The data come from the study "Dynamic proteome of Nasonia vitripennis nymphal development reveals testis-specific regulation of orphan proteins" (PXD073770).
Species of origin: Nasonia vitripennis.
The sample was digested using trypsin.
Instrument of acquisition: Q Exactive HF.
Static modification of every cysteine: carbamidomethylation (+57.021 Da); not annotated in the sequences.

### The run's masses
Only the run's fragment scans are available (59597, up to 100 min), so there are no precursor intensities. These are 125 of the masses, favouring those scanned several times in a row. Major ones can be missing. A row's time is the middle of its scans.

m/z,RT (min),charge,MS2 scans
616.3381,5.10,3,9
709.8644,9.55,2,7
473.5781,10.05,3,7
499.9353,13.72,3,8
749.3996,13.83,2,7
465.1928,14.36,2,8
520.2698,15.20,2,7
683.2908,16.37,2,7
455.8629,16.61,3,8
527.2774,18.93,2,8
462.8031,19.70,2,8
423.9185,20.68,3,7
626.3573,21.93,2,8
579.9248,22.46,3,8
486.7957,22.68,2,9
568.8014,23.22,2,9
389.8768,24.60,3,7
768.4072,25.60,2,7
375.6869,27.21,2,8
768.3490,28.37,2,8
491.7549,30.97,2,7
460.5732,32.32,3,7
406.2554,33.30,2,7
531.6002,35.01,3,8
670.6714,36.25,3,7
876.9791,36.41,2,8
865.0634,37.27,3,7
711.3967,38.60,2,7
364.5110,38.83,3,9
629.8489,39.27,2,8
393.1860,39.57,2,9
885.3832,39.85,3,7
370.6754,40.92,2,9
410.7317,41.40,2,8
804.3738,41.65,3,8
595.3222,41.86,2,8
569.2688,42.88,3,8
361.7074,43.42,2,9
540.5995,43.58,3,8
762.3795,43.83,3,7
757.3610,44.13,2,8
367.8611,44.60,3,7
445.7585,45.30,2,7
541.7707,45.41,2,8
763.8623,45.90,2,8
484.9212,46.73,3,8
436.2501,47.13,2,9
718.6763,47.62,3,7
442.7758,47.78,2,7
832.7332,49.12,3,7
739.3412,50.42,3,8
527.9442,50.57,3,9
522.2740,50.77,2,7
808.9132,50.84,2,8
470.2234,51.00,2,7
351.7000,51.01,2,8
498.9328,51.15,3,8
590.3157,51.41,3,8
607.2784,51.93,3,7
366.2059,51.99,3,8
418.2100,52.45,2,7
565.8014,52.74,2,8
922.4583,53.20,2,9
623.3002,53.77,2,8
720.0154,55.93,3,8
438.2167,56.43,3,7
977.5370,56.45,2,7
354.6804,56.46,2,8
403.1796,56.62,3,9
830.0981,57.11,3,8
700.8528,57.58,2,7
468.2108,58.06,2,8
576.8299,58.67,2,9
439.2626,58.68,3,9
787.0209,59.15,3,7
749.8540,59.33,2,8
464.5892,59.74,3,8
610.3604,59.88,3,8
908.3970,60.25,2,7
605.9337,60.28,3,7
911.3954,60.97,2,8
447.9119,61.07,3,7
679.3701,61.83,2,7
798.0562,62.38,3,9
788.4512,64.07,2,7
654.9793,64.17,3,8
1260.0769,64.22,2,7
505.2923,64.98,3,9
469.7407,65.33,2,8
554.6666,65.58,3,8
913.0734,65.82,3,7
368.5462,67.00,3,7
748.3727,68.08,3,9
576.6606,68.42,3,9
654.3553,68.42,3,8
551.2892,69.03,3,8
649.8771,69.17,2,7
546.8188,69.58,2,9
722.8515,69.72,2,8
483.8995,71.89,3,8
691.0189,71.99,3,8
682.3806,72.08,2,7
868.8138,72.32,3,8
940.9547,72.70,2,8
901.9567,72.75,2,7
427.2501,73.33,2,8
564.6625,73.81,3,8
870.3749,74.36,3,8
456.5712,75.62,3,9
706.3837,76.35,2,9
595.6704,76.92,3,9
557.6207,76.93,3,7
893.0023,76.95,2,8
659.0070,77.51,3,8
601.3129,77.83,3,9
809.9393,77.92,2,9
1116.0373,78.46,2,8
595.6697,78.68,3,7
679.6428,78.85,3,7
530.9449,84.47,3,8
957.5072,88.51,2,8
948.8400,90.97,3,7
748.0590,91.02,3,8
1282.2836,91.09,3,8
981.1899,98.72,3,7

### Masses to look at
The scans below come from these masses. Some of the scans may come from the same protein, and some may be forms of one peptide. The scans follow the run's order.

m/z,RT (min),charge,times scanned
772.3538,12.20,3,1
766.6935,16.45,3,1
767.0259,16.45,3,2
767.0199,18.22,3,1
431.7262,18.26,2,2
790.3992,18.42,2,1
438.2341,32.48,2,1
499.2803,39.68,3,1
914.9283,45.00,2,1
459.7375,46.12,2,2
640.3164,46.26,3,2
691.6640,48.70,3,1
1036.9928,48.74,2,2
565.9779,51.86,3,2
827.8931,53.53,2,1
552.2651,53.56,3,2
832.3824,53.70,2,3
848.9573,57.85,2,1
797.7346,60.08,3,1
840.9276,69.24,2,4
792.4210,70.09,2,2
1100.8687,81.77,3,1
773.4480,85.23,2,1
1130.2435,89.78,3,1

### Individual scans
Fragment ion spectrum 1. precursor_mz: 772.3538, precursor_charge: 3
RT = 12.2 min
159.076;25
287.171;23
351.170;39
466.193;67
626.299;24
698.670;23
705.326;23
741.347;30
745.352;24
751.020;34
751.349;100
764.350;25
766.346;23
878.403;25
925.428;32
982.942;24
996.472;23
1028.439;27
Fragment ions:
b2	159.076
y3-CH4SO	287.171
y3	351.170
y4	466.193
precursor-CH4SO+++	751.020
precursor-H2O+++	766.346
y8	878.403
b18++	925.428
b19++	982.942
Candidate sequences: {"SATGENDRVQGQGHGNQIN[Deamidated]GM[Oxidation]K": "60%", "another sequence or form": "40%"}
From: Actin-interacting protein 1 (A0A7M7PXV1), if the peptide is right

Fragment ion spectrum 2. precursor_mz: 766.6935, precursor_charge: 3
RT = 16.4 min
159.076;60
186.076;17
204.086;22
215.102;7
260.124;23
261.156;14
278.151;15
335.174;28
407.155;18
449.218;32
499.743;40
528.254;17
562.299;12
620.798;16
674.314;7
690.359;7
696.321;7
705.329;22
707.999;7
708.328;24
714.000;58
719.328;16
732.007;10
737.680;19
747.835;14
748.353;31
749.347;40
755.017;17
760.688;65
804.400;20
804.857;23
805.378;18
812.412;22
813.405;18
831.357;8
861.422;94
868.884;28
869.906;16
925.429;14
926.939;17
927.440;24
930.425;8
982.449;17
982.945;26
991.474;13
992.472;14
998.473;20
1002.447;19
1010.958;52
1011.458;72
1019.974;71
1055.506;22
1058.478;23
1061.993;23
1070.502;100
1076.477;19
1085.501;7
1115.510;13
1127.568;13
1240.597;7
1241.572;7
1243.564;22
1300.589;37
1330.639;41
Fragment ions:
b2	159.076
b3	260.124
y2	278.151
y3	335.174
y4	449.218
y9++	499.743
y10++	528.254
y5	562.299
y12++	620.798
y6	690.359
y20+++	714.000
b14++	719.328
y21+++	737.680
b15++	747.835
precursor-H2O+++	760.688
y7	804.400
b16++	804.857
y15++	812.412
b8	831.357
y8	861.422
b17++	868.884
b18++	925.429
y17++	926.939
y17++ isotope	927.440
b9	930.425
b19++	982.449
y18-NH3++	982.945
y18++	991.474
y9	998.473
b20-NH3++	1002.447
b20++	1010.958
y19-NH3++	1011.458
y19++	1019.974
y10	1055.506
b10	1058.478
y20-NH3++	1061.993
y20++	1070.502
b21++	1076.477
b11	1115.510
y12	1240.597
b12	1243.564
b13	1300.589
Candidate sequences: {"SATGENDRVQGQGHGNQINGMK": "99%"}
From: Actin-interacting protein 1 (A0A7M7PXV1)

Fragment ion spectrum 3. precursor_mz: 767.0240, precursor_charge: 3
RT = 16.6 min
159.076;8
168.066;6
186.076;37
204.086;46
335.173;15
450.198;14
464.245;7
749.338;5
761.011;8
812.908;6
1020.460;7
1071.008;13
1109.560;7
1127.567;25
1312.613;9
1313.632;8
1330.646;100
Compared with scan 2, the neutral mass is about 0.99 Da heavier. Shared peaks include that scan's b2 and y3. Moved by the same mass, divided by the ion's charge: scan 2's y4 to 450.198, y15++ to 812.908, y19++ to 1020.460, y20++ to 1071.008.
Fragment ions:
b2	159.076
y3	335.173
y4	450.198
precursor-H2O+++	761.011
y15++	812.908
y19++	1020.460
y20++	1071.008
Candidate sequences: {"SATGENDRVQGQGHGNQIN[Deamidated]GMK": "60%", "another sequence or form": "40%"}
From: Actin-interacting protein 1 (A0A7M7PXV1), if the peptide is right

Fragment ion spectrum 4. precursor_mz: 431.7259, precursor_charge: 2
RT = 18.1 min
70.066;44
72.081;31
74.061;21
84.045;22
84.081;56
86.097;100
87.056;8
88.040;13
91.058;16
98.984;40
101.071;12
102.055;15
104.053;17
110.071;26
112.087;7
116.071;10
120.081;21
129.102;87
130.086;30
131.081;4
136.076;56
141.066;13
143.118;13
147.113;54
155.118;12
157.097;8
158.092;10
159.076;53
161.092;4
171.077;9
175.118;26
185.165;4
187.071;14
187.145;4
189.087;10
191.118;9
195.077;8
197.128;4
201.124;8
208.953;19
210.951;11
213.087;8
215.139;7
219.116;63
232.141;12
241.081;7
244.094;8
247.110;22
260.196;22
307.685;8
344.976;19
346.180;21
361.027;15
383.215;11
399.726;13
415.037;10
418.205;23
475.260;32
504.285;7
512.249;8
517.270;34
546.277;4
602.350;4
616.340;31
Fragment ions:
V immonium	72.081
E-H2O immonium	84.045
E immonium	102.055
M immonium	104.053
R-NH3 immonium	112.087
y1-NH3	158.092
y1	175.118
a2	219.116
y2	232.141
int. GEG	244.094
b2	247.110
b3	346.180
precursor-CH4SO++	399.726
y4	418.205
y5	517.270
y6	616.340
Candidate sequences: {"M[Oxidation]VVVGEGR": "99%"}
From: Actin-interacting protein 1 (A0A7M7PXV1)

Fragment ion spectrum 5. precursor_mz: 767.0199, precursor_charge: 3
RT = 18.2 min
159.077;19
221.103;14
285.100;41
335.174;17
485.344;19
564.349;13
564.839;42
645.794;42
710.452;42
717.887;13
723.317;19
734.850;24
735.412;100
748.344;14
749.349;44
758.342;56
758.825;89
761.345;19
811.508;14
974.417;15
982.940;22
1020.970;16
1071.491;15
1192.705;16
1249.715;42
Fragment ions:
b2	159.077
y3	335.174
y14++	734.850
precursor-NH3+++	761.345
b19-NH3++	974.417
b19++	982.940
Candidate sequences: {"SATGENDRVQGQGHGNQIN[Deamidated]GMK": "45%", "another sequence or form": "55%"}
From: Actin-interacting protein 1 (A0A7M7PXV1), if the peptide is right

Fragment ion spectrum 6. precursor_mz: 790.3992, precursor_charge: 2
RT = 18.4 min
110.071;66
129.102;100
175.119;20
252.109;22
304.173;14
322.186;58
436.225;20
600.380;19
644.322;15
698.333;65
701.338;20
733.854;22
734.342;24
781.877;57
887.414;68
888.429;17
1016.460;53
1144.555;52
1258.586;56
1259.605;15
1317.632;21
Fragment ions:
H immonium	110.071
y1	175.119
int. HN	252.109
b3-H2O	304.173
b3	322.186
b4	436.225
y5	644.322
y11++	698.333
y6	701.338
y12++	733.854
precursor-NH3++	781.877
y7	887.414
y8	1016.460
y9	1144.555
y10	1258.586
b11-NH3	1317.632
Candidate sequences: {"LAHNKEWGFHNAR": "99%"}
From: Actin-interacting protein 1 (A0A7M7PXV1)

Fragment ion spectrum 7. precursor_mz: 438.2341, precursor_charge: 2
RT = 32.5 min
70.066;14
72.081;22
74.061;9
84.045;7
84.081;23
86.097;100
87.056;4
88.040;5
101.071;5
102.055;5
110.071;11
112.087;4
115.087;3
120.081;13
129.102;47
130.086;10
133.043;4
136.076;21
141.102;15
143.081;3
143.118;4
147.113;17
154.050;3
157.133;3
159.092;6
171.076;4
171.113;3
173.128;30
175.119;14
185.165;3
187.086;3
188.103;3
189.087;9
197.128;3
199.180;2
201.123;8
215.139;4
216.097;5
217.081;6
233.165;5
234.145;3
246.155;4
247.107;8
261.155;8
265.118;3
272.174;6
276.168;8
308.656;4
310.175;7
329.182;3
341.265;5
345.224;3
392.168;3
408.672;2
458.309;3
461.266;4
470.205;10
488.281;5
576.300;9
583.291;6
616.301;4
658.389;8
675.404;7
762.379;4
Fragment ions:
V immonium	72.081
T immonium	74.061
K-NH3 immonium	84.081
L/I immonium	86.097
N immonium	87.056
D immonium	88.040
y1-H2O	129.102
y1-NH3	130.086
y1	147.113
W immonium	159.092
y2	261.155
a2	272.174
y4	461.266
y5	576.300
y6	762.379
Candidate sequences: {"IWDTVNK": "99%"}
From: Actin-interacting protein 1 (A0A7M7PXV1)

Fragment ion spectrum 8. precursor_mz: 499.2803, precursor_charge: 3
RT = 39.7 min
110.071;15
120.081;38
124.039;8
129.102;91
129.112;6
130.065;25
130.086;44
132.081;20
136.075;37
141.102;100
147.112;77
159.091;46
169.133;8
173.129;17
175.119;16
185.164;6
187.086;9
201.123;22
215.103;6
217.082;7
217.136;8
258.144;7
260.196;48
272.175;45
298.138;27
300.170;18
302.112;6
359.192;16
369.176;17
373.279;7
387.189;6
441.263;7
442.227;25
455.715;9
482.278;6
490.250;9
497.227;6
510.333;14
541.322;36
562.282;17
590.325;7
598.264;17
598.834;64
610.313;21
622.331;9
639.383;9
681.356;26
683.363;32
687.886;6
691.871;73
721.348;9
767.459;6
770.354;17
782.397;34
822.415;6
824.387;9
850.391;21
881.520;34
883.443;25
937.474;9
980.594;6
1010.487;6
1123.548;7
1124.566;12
Fragment ions:
H immonium	110.071
y1-H2O	129.102
y1-NH3	130.086
y1	147.112
W immonium	159.091
int. TV-CO	173.129
int. TV	201.123
int. DT	217.082
int. KE	258.144
y2	260.196
a2	272.175
b2	300.170
int. WD	302.112
y3	373.279
y7++	441.263
y8-NH3++	482.278
y4	510.333
y9++	541.322
b9++	562.282
y10-NH3++	590.325
y10++	598.834
b10-NH3++	610.313
y5	639.383
y11-NH3++	683.363
y11++	691.871
y7	881.520
y8	980.594
b9	1123.548
Candidate sequences: {"IWDTVNKEHILK": "99%"}
From: Actin-interacting protein 1 (A0A7M7PXV1)

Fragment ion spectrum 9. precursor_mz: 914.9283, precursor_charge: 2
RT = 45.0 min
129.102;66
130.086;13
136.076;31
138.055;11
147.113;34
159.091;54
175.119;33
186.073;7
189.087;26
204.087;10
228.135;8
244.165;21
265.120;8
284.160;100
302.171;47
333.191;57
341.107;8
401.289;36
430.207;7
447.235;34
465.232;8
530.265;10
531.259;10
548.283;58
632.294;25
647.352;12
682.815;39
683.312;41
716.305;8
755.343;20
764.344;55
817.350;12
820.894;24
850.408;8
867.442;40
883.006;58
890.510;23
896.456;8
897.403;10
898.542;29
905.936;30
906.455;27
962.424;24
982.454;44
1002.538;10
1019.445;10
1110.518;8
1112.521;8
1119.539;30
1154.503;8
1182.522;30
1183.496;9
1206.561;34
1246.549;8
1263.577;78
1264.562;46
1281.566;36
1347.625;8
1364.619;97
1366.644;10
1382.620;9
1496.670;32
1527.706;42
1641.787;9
Fragment ions:
y1-H2O	129.102
y1-NH3	130.086
Y immonium	136.076
y1	147.113
W immonium	159.091
b2	189.087
int. YT	265.120
b3-H2O	284.160
b3	302.171
y2	333.191
y3-NH3	430.207
y3	447.235
b4	465.232
y4-H2O	530.265
y4-NH3	531.259
y4	548.283
y11++	632.294
y5	647.352
y12++	682.815
y12++ isotope	683.312
y13-H2O++	755.343
y13++	764.344
y14++	820.894
y7-NH3	850.408
y7	867.442
precursor-H2O++	905.936
b9	962.424
y8	982.454
b10	1019.445
y9	1119.539
b11	1182.522
y10	1206.561
y11-NH3	1246.549
y11	1263.577
b12	1281.566
y12	1364.619
b13	1382.620
b14	1496.670
y13	1527.706
Candidate sequences: {"STIYTGSHDGYVTNWK": "99%"}
From: Actin-interacting protein 1 (A0A7M7PXV1)

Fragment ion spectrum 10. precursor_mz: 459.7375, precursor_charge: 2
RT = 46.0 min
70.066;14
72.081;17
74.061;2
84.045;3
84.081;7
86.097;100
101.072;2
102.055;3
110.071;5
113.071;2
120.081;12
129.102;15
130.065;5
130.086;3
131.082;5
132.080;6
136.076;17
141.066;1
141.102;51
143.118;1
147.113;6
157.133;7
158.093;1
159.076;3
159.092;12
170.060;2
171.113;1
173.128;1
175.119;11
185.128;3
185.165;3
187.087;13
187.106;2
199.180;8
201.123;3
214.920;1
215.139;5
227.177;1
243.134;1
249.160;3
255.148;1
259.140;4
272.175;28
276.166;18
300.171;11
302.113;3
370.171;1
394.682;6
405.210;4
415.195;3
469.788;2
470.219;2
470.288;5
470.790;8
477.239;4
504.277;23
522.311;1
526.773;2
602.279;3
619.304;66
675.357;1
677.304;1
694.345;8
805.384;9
Fragment ions:
V immonium	72.081
T immonium	74.061
E-H2O immonium	84.045
L/I immonium	86.097
E immonium	102.055
y1-NH3	158.093
W immonium	159.092
y1	175.119
y2-NH3	259.140
a2	272.175
y2	276.166
b2	300.171
int. WD	302.113
y6-NH3++	394.682
y3	405.210
b3	415.195
y4	504.277
y5-NH3	602.279
y5	619.304
y6	805.384
Candidate sequences: {"LWDVETR": "99%"}
From: Actin-interacting protein 1 (A0A7M7PXV1)

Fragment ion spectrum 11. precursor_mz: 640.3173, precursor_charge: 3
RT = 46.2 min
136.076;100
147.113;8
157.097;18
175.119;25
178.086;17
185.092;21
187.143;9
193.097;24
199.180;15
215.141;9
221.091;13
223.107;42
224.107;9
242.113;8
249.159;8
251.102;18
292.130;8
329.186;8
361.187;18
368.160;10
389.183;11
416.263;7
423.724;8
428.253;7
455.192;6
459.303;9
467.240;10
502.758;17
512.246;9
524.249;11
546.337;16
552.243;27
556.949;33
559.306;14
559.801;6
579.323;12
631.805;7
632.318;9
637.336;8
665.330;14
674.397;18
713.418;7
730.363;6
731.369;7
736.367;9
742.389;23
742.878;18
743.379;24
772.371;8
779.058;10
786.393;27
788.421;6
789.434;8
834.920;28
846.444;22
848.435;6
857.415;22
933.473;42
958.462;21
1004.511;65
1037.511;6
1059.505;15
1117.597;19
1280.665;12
Fragment ions:
Y immonium	136.076
int. SP-CO	157.097
y1	175.119
int. SP	185.092
a2	223.107
int. PSG	242.113
b2	251.102
int. SGF	292.130
y6-NH3++	329.186
int. GFY	368.160
int. PSGF	389.183
y8++	423.724
int. SGFY	455.192
y4	459.303
y9++	467.240
y10++	502.758
y5	546.337
int. PSGFY	552.243
y16+++	556.949
y11++	559.306
y12-NH3++	632.318
int. PSGFYI	665.330
y6	674.397
y14++	742.878
y14++ isotope	743.379
y15++	786.393
y16++	834.920
y8	846.444
y9	933.473
y10	1004.511
y11	1117.597
y12	1280.665
Candidate sequences: {"YSPSGFYIASGDQSGKVR": "99%"}
From: Actin-interacting protein 1 (A0A7M7PXV1)

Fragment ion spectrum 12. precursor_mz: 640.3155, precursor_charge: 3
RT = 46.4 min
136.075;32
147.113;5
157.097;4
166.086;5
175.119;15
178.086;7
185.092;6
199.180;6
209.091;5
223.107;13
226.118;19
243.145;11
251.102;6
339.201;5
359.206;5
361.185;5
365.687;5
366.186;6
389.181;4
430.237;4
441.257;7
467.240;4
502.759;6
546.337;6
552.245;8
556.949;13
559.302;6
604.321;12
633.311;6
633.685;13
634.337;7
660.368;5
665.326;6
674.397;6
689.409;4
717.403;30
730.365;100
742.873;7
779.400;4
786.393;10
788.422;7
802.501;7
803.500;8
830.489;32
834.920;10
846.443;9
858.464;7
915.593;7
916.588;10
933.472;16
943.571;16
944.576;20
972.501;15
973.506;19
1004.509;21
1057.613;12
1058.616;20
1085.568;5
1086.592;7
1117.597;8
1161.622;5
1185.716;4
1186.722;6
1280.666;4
Same precursor as scan 11 and at about the same time. Recurring here: that scan's y10++, y11, y11++, y12, y14++, y15++, y16++ and y16+++.
Fragment ions:
Y immonium	136.075
y1	175.119
a2	223.107
b2	251.102
int. PSGF	389.181
y9++	467.240
y10++	502.759
y5	546.337
int. PSGFY	552.245
y16+++	556.949
y11++	559.302
int. PSGFYI	665.326
y6	674.397
y14++	742.873
y15++	786.393
y16++	834.920
y8	846.443
y9	933.472
y10	1004.509
y11	1117.597
y12	1280.666
Candidate sequences: {"YSPSGFYIASGDQSGKVR": "99%"}
From: Actin-interacting protein 1 (A0A7M7PXV1)
Probable co-eluting peptide: RGQVYLLLNKPNACIR (3+, m/z 639.03): b4 441.257, b5 604.321, y5 633.311, b6 717.403, y6 730.365, b7 830.489, y7 858.464, b8 943.571, y8 972.501, b9 1057.613, b10 1185.716

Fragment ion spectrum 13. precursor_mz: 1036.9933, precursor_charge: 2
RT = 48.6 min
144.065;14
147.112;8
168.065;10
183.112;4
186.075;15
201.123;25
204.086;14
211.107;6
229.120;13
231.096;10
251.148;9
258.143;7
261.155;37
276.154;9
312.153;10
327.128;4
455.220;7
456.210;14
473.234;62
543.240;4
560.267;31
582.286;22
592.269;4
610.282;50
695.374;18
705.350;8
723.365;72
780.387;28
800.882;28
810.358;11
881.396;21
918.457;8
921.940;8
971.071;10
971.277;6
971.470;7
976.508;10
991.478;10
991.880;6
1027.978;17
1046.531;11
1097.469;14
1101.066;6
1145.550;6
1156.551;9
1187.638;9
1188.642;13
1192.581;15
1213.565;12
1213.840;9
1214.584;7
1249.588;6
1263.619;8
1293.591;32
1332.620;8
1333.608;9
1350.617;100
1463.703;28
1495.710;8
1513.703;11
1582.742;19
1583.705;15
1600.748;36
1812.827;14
Fragment ions:
y1	147.112
int. VT-H2O	183.112
int. VT	201.123
b2	231.096
int. HL	251.148
y2	261.155
int. PDN	327.128
y4-NH3	456.210
y5-NH3	543.240
y5	560.267
a5	582.286
b5-H2O	592.269
b5	610.282
a6	695.374
b6-H2O	705.350
b6	723.365
b7	780.387
b15++	800.882
y7	810.358
y8	881.396
y17++	921.940
b9	976.508
precursor-H2O++	1027.978
y10	1097.469
b11	1192.581
b12	1263.619
y12	1293.591
y13	1350.617
y14	1463.703
b14-H2O	1495.710
b14	1513.703
b15-H2O	1582.742
b15	1600.748
b17	1812.827
Candidate sequences: {"TELEHLGPVTDASYSPDNK": "99%"}
From: Actin-interacting protein 1 (A0A7M7PXV1)

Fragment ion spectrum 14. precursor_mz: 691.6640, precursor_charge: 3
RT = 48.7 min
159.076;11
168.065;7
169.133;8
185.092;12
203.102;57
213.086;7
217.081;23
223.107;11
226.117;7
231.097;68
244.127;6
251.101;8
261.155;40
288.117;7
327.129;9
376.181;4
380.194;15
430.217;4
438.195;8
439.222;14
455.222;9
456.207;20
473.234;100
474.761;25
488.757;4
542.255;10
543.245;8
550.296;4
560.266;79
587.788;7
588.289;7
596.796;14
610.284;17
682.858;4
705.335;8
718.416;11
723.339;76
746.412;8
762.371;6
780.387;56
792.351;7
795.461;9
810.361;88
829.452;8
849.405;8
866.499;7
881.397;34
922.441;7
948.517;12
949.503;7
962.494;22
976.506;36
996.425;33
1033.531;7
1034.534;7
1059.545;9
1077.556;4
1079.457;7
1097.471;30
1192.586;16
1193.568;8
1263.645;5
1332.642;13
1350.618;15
Same neutral mass as scan 13, at another charge and at about the same time. The peaks in common include scan 13's b9, b11, y2, y5, y7, y8, y10 and y13.
Fragment ions:
int. AS	159.076
int. SP	185.092
a2	203.102
b2-H2O	213.086
int. TD	217.081
int. SY-CO	223.107
b2	231.097
y2-NH3	244.127
int. SY	251.101
y2	261.155
int. TDA	288.117
int. PDN	327.129
y3	376.181
int. LEH	380.194
b8-H2O++	430.217
b8++	439.222
y4-H2O	455.222
y4-NH3	456.207
y4	473.234
b9++	488.757
y5-H2O	542.255
y5-NH3	543.245
y5	560.266
b11-H2O++	587.788
b11-H2O++ isotope	588.289
b11++	596.796
b5	610.284
b7-H2O	762.371
b7	780.387
y7-H2O	792.351
y7	810.361
b16++	849.405
y8	881.397
a9	948.517
b9	976.506
y9	996.425
b10-H2O	1059.545
b10	1077.556
y10-H2O	1079.457
y10	1097.471
b11	1192.586
b13-H2O	1332.642
y13	1350.618
Candidate sequences: {"TELEHLGPVTDASYSPDNK": "99%"}
From: Actin-interacting protein 1 (A0A7M7PXV1)

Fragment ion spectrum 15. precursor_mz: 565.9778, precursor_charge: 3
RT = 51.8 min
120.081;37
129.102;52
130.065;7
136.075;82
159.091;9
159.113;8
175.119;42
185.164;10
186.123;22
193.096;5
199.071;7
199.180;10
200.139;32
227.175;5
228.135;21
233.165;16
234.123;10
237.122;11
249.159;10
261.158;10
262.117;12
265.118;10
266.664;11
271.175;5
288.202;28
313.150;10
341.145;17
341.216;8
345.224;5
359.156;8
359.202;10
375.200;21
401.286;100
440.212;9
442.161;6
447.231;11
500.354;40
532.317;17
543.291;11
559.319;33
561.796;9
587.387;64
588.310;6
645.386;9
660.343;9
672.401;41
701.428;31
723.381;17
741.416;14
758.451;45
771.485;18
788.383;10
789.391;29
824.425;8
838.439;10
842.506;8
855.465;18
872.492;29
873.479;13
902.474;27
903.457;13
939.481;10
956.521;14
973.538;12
Fragment ions:
F immonium	120.081
Y immonium	136.075
y1	175.119
b2	186.123
int. II-CO	199.180
int. II	227.175
int. FL-CO	233.165
int. NF-CO	234.123
int. YT-CO	237.122
int. FL	261.158
int. NF	262.117
int. YT	265.118
y2-NH3	271.175
y2	288.202
int. NFL	375.200
y3	401.286
b4	447.231
y4	500.354
b5-NH3	543.291
y5	587.387
y6	701.428
b6	723.381
y7-NH3	741.416
y7	758.451
b7	824.425
y8-NH3	855.465
y8	872.492
y9-NH3	956.521
y9	973.538
Candidate sequences: {"GKNFLYTNGNSVIIR": "98%"}
From: Actin-interacting protein 1 (A0A7M7PXV1)
Probable co-eluting peptide: NLIEAGADGLR (2+, m/z 564.80): b2 228.135, b3 341.216, y3 345.224, y6 588.310, y8 788.383

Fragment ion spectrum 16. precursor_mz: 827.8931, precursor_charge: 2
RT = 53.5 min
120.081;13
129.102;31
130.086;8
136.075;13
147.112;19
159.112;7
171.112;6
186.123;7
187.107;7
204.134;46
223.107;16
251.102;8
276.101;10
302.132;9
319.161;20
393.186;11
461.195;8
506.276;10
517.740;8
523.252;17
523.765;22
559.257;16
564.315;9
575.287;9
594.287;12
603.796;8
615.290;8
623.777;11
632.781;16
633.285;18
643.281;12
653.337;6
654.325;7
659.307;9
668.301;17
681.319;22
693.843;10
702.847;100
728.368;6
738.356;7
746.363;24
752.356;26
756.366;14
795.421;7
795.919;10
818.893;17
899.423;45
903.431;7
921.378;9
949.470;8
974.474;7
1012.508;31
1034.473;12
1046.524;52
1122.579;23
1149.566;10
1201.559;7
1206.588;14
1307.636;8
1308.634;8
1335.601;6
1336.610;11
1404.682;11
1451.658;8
Fragment ions:
F immonium	120.081
y1-H2O	129.102
y1-NH3	130.086
Y immonium	136.075
y1	147.112
y2-H2O	186.123
y2-NH3	187.107
y2	204.134
a2	223.107
b2	251.102
y3-NH3	302.132
y3	319.161
int. PTGH	393.186
y5	523.252
y11++	575.287
y6	594.287
y12++	603.796
a6	615.290
b6	643.281
int. PTGHLF	653.337
y13++	654.325
y7	681.319
y14-H2O++	693.843
y14++	702.847
a7	728.368
b7-H2O	738.356
y15++	746.363
y8	752.356
b7	756.366
precursor-H2O++	818.893
y9	899.423
b8	903.431
b9	974.474
y10	1012.508
y11	1149.566
y12	1206.588
y13	1307.636
y13 isotope	1308.634
y14	1404.682
b14	1451.658
Candidate sequences: {"YSPTGHLFASAGFDGK": "99%"}
From: Actin-interacting protein 1 (A0A7M7PXV1)
Probable co-eluting peptide: SVEMHHEALTEAVPGDNVGFNVK (3+, m/z 827.40): y5 564.315, y9 949.470, b9 1034.473, y10 1046.524, b12 1335.601

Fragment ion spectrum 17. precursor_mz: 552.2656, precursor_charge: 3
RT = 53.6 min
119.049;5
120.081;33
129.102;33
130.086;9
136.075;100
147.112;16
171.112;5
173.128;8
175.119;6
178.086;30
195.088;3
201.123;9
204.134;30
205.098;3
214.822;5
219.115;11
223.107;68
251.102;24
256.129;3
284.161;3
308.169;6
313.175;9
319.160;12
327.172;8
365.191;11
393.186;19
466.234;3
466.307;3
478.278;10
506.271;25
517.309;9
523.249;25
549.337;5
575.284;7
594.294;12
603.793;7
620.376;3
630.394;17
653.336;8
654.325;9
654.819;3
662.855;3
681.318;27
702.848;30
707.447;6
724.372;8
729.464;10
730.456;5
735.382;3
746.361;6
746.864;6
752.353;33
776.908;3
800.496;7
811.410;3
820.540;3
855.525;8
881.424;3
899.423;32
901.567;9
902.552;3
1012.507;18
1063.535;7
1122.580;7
The same neutral mass as scan 16, at another charge and at about the same time. Recurring here: scan 16's y8, y9, y10, y11++, y12++, y13++, y14++ and y15++.
Fragment ions:
F immonium	120.081
y1-H2O	129.102
y1-NH3	130.086
Y immonium	136.075
y1	147.112
int. GH	195.088
y2	204.134
int. GF	205.098
a2	223.107
b2	251.102
int. PTG	256.129
int. GHL	308.169
y3	319.160
int. PTGH	393.186
int. PTGHL	506.271
y5	523.249
y11++	575.284
y12++	603.793
int. PTGHLF	653.336
y13++	654.325
y7	681.318
y14++	702.848
y15++	746.361
y15++ isotope	746.864
y8	752.353
y9	899.423
y10	1012.507
Candidate sequences: {"YSPTGHLFASAGFDGK": "99%"}
From: Actin-interacting protein 1 (A0A7M7PXV1)
Probable co-eluting peptide: VTTAVLSIAAR (2+, m/z 551.34): y1 175.119, b2 201.123, y5 517.309, y6 630.394, y7 729.464, y8 800.496

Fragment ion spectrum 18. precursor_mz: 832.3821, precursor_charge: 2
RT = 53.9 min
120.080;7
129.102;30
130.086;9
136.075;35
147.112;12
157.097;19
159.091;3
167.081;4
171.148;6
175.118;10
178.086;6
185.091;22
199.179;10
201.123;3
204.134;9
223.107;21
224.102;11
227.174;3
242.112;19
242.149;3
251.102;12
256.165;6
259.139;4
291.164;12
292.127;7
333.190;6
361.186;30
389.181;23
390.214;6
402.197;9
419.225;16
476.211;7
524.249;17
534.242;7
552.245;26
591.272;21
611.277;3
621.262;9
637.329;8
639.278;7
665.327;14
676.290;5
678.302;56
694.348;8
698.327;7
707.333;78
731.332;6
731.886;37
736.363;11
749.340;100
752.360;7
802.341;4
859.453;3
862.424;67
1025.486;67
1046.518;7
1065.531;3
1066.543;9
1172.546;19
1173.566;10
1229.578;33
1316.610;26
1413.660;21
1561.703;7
Compared with scan 12, the neutral mass is about 255.18 Da lighter. Recurring here: scan 12's b2. Shifted by that mass: that scan's y5 to 291.164 (y3 here), y6 to 419.225 (y4 here), y8 to 591.272 (y6 here), y9 to 678.302 (y7 here), y10 to 749.340 (y8 here).
Fragment ions:
F immonium	120.080
y1-H2O	129.102
y1-NH3	130.086
Y immonium	136.075
y1	147.112
int. SP-CO	157.097
int. SP-H2O	167.081
int. SP	185.091
y2	204.134
a2	223.107
int. PSG-H2O	224.102
int. PSG	242.112
b2	251.102
y3	291.164
int. SGF	292.127
int. PSGF	389.181
y4-NH3	402.197
y4	419.225
int. PSGFY	552.245
y6	591.272
a6	611.277
b6-H2O	621.262
b6	639.278
int. PSGFYI	665.327
y7	678.302
y14-H2O++	698.327
y14++	707.333
y8-H2O	731.332
y8	749.340
b7	802.341
y9	862.424
y10	1025.486
y11	1172.546
y12	1229.578
y13	1316.610
y14	1413.660
Candidate sequences: {"YSPSGFYIASGDQSGK": "99%"}
From: Actin-interacting protein 1 (A0A7M7PXV1)

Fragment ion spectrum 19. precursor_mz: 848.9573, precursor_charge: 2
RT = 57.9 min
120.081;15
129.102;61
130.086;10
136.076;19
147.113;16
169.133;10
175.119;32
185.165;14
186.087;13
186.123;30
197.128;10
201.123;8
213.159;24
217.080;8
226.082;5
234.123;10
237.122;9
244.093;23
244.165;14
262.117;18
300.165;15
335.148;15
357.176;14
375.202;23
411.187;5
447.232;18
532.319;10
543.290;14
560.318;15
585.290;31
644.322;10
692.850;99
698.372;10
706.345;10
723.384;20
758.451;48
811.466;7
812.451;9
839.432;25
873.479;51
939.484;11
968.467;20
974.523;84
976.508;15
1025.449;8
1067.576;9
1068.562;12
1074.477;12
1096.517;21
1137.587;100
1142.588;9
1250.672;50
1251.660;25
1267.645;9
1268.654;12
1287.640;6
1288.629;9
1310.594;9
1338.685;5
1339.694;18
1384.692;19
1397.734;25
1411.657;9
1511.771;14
Relative to scan 15, this peptide measures about 0.99 Da heavier. The peaks in common include that scan's b2, b4, b6, y1 and y7. Moved by the same mass: scan 15's y8 to 873.479, y9 to 974.523.
Fragment ions:
F immonium	120.081
Y immonium	136.076
y1	175.119
int. VI-CO	185.165
b2	186.123
int. VI	213.159
int. TN[Deamidated]	217.080
int. NF-CO	234.123
int. NF	262.117
b3	300.165
int. NFL	375.202
b4	447.232
a5	532.319
b5-NH3	543.290
b5	560.318
b6	723.384
y7	758.451
y8	873.479
y9	974.523
y10	1137.587
y11	1250.672
y12	1397.734
y13	1511.771
Candidate sequences: {"GKNFLYTN[Deamidated]GNSVIIR": "99%"}
From: Actin-interacting protein 1 (A0A7M7PXV1)

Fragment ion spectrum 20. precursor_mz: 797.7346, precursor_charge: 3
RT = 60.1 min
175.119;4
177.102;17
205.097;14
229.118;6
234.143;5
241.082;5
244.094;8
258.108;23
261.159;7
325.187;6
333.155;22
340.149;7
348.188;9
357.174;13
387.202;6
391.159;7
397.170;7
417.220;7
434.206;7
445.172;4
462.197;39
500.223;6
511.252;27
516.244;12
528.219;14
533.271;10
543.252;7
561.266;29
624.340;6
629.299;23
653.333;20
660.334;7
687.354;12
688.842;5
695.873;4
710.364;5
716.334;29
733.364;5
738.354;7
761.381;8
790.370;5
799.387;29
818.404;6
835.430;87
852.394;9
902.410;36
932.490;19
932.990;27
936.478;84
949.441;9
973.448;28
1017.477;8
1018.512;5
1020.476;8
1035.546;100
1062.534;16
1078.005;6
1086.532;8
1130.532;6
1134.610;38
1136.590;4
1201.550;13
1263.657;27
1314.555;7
Fragment ions:
y1	175.119
b2	244.094
int. PIGG	325.187
b3	391.159
y3	417.220
a4	500.223
b4	528.219
y5	629.299
b12++	653.333
a6	710.364
y6	716.334
b6	738.354
b8	852.394
y7	902.410
y17++	932.490
y17++ isotope	932.990
b9	949.441
y8	973.448
b10	1062.534
y9	1086.532
y10	1201.550
Candidate sequences: {"NEFHPIGGPIKDIAWSPDNQR": "99%"}
From: Actin-interacting protein 1 (A0A7M7PXV1)
Probable co-eluting peptide: GFQEVVTPNIYNSK (2+, m/z 798.41): b2 205.097, y2 234.143, b3 333.155, y3 348.188, b4 462.197, y4 511.252, b5 561.266, b6 660.334, b7 761.381, y7 835.430, y8 936.478, y9 1035.546, y10 1134.610, y11 1263.657

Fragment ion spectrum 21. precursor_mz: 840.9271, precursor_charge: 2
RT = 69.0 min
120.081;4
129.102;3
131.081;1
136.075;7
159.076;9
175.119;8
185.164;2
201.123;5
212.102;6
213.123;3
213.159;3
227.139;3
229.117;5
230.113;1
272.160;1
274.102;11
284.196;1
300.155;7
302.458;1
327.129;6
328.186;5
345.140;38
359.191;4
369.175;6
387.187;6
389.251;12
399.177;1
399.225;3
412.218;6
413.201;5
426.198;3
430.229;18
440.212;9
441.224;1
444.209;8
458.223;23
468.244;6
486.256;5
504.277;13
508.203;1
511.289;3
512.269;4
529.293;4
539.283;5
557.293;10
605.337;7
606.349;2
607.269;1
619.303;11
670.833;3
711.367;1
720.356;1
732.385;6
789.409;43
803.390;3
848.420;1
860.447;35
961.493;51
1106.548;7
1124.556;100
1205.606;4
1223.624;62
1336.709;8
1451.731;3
Fragment ions:
a2	131.081
Y immonium	136.075
b2	159.076
y1	175.119
int. IV-CO	185.164
int. DI-CO	201.123
b3-H2O	212.102
int. IV	213.159
int. DI	229.117
b3	230.113
int. SAD	274.102
int. ADI	300.155
b4-H2O	327.129
int. DIV	328.186
b4	345.140
int. SADI	387.187
y3	389.251
int. ADIV	399.225
a5	430.229
b5-H2O	440.212
b5	458.223
y4	504.277
a6	529.293
b6-H2O	539.283
b6	557.293
y5	619.303
b7	720.356
y6	732.385
y7	789.409
b8-H2O	803.390
y8	860.447
y9	961.493
y10-H2O	1106.548
y10	1124.556
y11-H2O	1205.606
y11	1223.624
y12	1336.709
y13	1451.731
Candidate sequences: {"ASADIVYTAGIDDTLR": "99%"}
From: Actin-interacting protein 1 (A0A7M7PXV1)

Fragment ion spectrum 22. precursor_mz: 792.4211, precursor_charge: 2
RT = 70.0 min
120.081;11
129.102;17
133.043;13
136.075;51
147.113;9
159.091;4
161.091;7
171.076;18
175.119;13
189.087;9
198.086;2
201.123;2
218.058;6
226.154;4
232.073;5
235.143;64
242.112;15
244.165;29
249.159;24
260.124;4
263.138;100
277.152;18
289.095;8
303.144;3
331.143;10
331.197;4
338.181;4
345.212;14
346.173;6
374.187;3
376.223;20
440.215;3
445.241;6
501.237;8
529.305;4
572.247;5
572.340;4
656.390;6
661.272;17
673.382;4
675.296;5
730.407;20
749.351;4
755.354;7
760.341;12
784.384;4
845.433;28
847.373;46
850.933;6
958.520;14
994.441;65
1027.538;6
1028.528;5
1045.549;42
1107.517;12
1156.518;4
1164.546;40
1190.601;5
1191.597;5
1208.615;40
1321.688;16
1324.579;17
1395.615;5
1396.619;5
Fragment ions:
y1-H2O	129.102
Y immonium	136.075
y1	147.113
int. SL	201.123
y2-H2O	226.154
a2	235.143
y2	244.165
int. YI-CO	249.159
b2	263.138
int. YI	277.152
y3	345.212
b3	376.223
int. YIY	440.215
y5	572.340
y6	673.382
y7	730.407
y8	845.433
y9	958.520
y10-H2O	1027.538
y10-NH3	1028.528
y10	1045.549
y11-H2O	1190.601
y11-H2O isotope	1191.597
y11	1208.615
y12	1321.688
Candidate sequences: {"VYIYSLDGTNLTPK": "99%"}
From: Actin-interacting protein 1 (A0A7M7PXV1)
Probable co-eluting peptide: TSACGLFSVCYYR (2+, m/z 792.35): y1 175.119, b2 189.087, b3 260.124, y2 338.181, y4 661.272, y5 760.341, y6 847.373, y7 994.441, y9 1164.546, y10 1324.579, y11 1395.615

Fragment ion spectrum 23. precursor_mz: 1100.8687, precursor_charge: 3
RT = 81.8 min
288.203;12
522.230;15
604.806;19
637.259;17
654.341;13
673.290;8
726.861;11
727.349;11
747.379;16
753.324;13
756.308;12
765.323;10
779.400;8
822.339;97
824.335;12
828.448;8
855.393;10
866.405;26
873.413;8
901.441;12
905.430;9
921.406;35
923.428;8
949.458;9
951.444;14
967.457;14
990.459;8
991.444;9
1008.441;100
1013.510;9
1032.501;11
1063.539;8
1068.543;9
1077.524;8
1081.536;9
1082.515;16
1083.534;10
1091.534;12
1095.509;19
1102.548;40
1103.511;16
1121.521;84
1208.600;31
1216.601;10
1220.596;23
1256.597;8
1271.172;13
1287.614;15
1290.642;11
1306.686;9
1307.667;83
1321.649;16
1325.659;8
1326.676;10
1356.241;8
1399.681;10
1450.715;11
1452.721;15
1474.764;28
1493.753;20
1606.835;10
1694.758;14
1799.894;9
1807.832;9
Fragment ions:
y4	522.230
b11++	604.806
y5	637.259
b12++	654.341
b13++	747.379
b7	753.324
y6	765.323
y7	822.339
b8	866.405
y8	921.406
b9-H2O	949.458
b9	967.457
b17++	990.459
y9	1008.441
b18-NH3++	1032.501
b10-H2O	1077.524
b19-H2O++	1081.536
b10	1095.509
y10-H2O	1103.511
y10	1121.521
b11	1208.600
y11	1220.596
b12-NH3	1290.642
b12	1307.667
y12	1321.649
b13	1493.753
b14	1606.835
y15	1694.758
y16	1807.832
Candidate sequences: {"NAHSQSQITQLVWLDEETVISVGQDCNTK": "99%"}
From: Actin-interacting protein 1 (A0A7M7PXV1)

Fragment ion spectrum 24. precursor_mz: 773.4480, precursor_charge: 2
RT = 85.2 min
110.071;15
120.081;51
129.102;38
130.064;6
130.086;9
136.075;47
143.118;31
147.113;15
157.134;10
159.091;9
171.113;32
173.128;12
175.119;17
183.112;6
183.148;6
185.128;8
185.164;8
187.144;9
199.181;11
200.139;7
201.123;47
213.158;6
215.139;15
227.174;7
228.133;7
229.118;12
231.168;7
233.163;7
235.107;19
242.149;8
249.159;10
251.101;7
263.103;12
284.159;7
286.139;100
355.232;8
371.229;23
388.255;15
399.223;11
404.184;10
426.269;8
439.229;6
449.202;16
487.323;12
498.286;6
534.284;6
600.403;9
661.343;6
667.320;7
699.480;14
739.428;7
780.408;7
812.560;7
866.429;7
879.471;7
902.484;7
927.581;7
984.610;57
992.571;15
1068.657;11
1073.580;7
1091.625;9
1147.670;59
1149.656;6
Fragment ions:
y1-H2O	129.102
y1-NH3	130.086
Y immonium	136.075
a2	143.118
y1	147.113
b2	171.113
int. IV-CO	185.164
int. LD-CO	201.123
int. IV	213.158
int. LD	229.118
int. VAA	242.149
b3	286.139
int. IVAA	355.232
y4-NH3	371.229
y4	388.255
b4	399.223
int. DIYG	449.202
y5	487.323
y6	600.403
y7	699.480
y8	812.560
y9	927.581
y10	984.610
y11	1147.670
Candidate sequences: {"GLDIYGDIVIVAAVK": "99%"}
From: Actin-interacting protein 1 (A0A7M7PXV1)

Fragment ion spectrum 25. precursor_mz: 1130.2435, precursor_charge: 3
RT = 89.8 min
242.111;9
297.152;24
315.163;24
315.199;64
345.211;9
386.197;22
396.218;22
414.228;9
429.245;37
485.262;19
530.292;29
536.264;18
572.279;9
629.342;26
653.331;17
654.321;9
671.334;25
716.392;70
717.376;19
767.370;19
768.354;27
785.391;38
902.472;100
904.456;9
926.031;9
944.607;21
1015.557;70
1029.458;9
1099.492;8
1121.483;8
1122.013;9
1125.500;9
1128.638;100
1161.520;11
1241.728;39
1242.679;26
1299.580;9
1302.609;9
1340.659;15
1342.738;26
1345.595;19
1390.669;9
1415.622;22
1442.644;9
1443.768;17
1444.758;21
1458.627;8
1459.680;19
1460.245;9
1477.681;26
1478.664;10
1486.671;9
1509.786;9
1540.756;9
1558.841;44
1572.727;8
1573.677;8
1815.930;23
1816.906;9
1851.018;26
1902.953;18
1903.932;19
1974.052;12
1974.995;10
Fragment ions:
b3-H2O	297.152
b3	315.163
y3	315.199
y4	429.245
y5	530.292
b6-NH3	654.321
y7	716.392
b7	785.391
y8	902.472
y9	1015.557
y10	1128.638
y11	1241.728
y14	1558.841
y19	1974.052
Candidate sequences: {"VNTVAWNPESSMVASGSLDTTIIIWSVTNPAK": "90%"}
From: Actin-interacting protein 1 (A0A7M7PXV1)

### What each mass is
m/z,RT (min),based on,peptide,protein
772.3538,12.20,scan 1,SATGENDRVQGQGHGNQIN[Deamidated]GM[Oxidation]K (uncertain),"Actin-interacting protein 1 (A0A7M7PXV1), if the peptide is right"
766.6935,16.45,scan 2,SATGENDRVQGQGHGNQINGMK,Actin-interacting protein 1 (A0A7M7PXV1)
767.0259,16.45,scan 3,SATGENDRVQGQGHGNQIN[Deamidated]GMK (uncertain),"Actin-interacting protein 1 (A0A7M7PXV1), if the peptide is right"
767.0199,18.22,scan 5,SATGENDRVQGQGHGNQIN[Deamidated]GMK (only a guess),"Actin-interacting protein 1 (A0A7M7PXV1), if the peptide is right"
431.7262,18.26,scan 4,M[Oxidation]VVVGEGR,Actin-interacting protein 1 (A0A7M7PXV1)
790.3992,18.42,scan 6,LAHNKEWGFHNAR,Actin-interacting protein 1 (A0A7M7PXV1)
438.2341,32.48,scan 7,IWDTVNK,Actin-interacting protein 1 (A0A7M7PXV1)
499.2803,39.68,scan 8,IWDTVNKEHILK,Actin-interacting protein 1 (A0A7M7PXV1)
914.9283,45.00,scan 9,STIYTGSHDGYVTNWK,Actin-interacting protein 1 (A0A7M7PXV1)
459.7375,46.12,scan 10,LWDVETR,Actin-interacting protein 1 (A0A7M7PXV1)
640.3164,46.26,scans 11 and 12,YSPSGFYIASGDQSGKVR,Actin-interacting protein 1 (A0A7M7PXV1)
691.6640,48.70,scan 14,TELEHLGPVTDASYSPDNK,Actin-interacting protein 1 (A0A7M7PXV1)
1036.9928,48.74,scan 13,TELEHLGPVTDASYSPDNK,Actin-interacting protein 1 (A0A7M7PXV1)
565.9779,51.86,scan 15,GKNFLYTNGNSVIIR,Actin-interacting protein 1 (A0A7M7PXV1)
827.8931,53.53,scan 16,YSPTGHLFASAGFDGK,Actin-interacting protein 1 (A0A7M7PXV1)
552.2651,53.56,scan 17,YSPTGHLFASAGFDGK,Actin-interacting protein 1 (A0A7M7PXV1)
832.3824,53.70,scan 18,YSPSGFYIASGDQSGK,Actin-interacting protein 1 (A0A7M7PXV1)
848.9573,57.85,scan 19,GKNFLYTN[Deamidated]GNSVIIR,Actin-interacting protein 1 (A0A7M7PXV1)
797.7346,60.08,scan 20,NEFHPIGGPIKDIAWSPDNQR,Actin-interacting protein 1 (A0A7M7PXV1)
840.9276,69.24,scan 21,ASADIVYTAGIDDTLR,Actin-interacting protein 1 (A0A7M7PXV1)
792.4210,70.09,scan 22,VYIYSLDGTNLTPK,Actin-interacting protein 1 (A0A7M7PXV1)
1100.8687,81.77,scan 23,NAHSQSQITQLVWLDEETVISVGQDCNTK,Actin-interacting protein 1 (A0A7M7PXV1)
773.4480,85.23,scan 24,GLDIYGDIVIVAAVK,Actin-interacting protein 1 (A0A7M7PXV1)
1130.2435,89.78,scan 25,VNTVAWNPESSMVASGSLDTTIIIWSVTNPAK,Actin-interacting protein 1 (A0A7M7PXV1)

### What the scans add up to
- Scans 2, 4, 6, 7, 8, 9, 10, 11, 12, 13, 14, 15, 16, 17, 18, 19, 20, 21, 22, 23, 24 and 25: 18 peptides of Actin-interacting protein 1 (A0A7M7PXV1). These scans cover residues 29-43, 66-124, 197-212, 259-265, 332-385, 408-422, 464-496, 518-562 and 568-596 of its 603 residues. Scans 1, 3 and 5 may belong here too.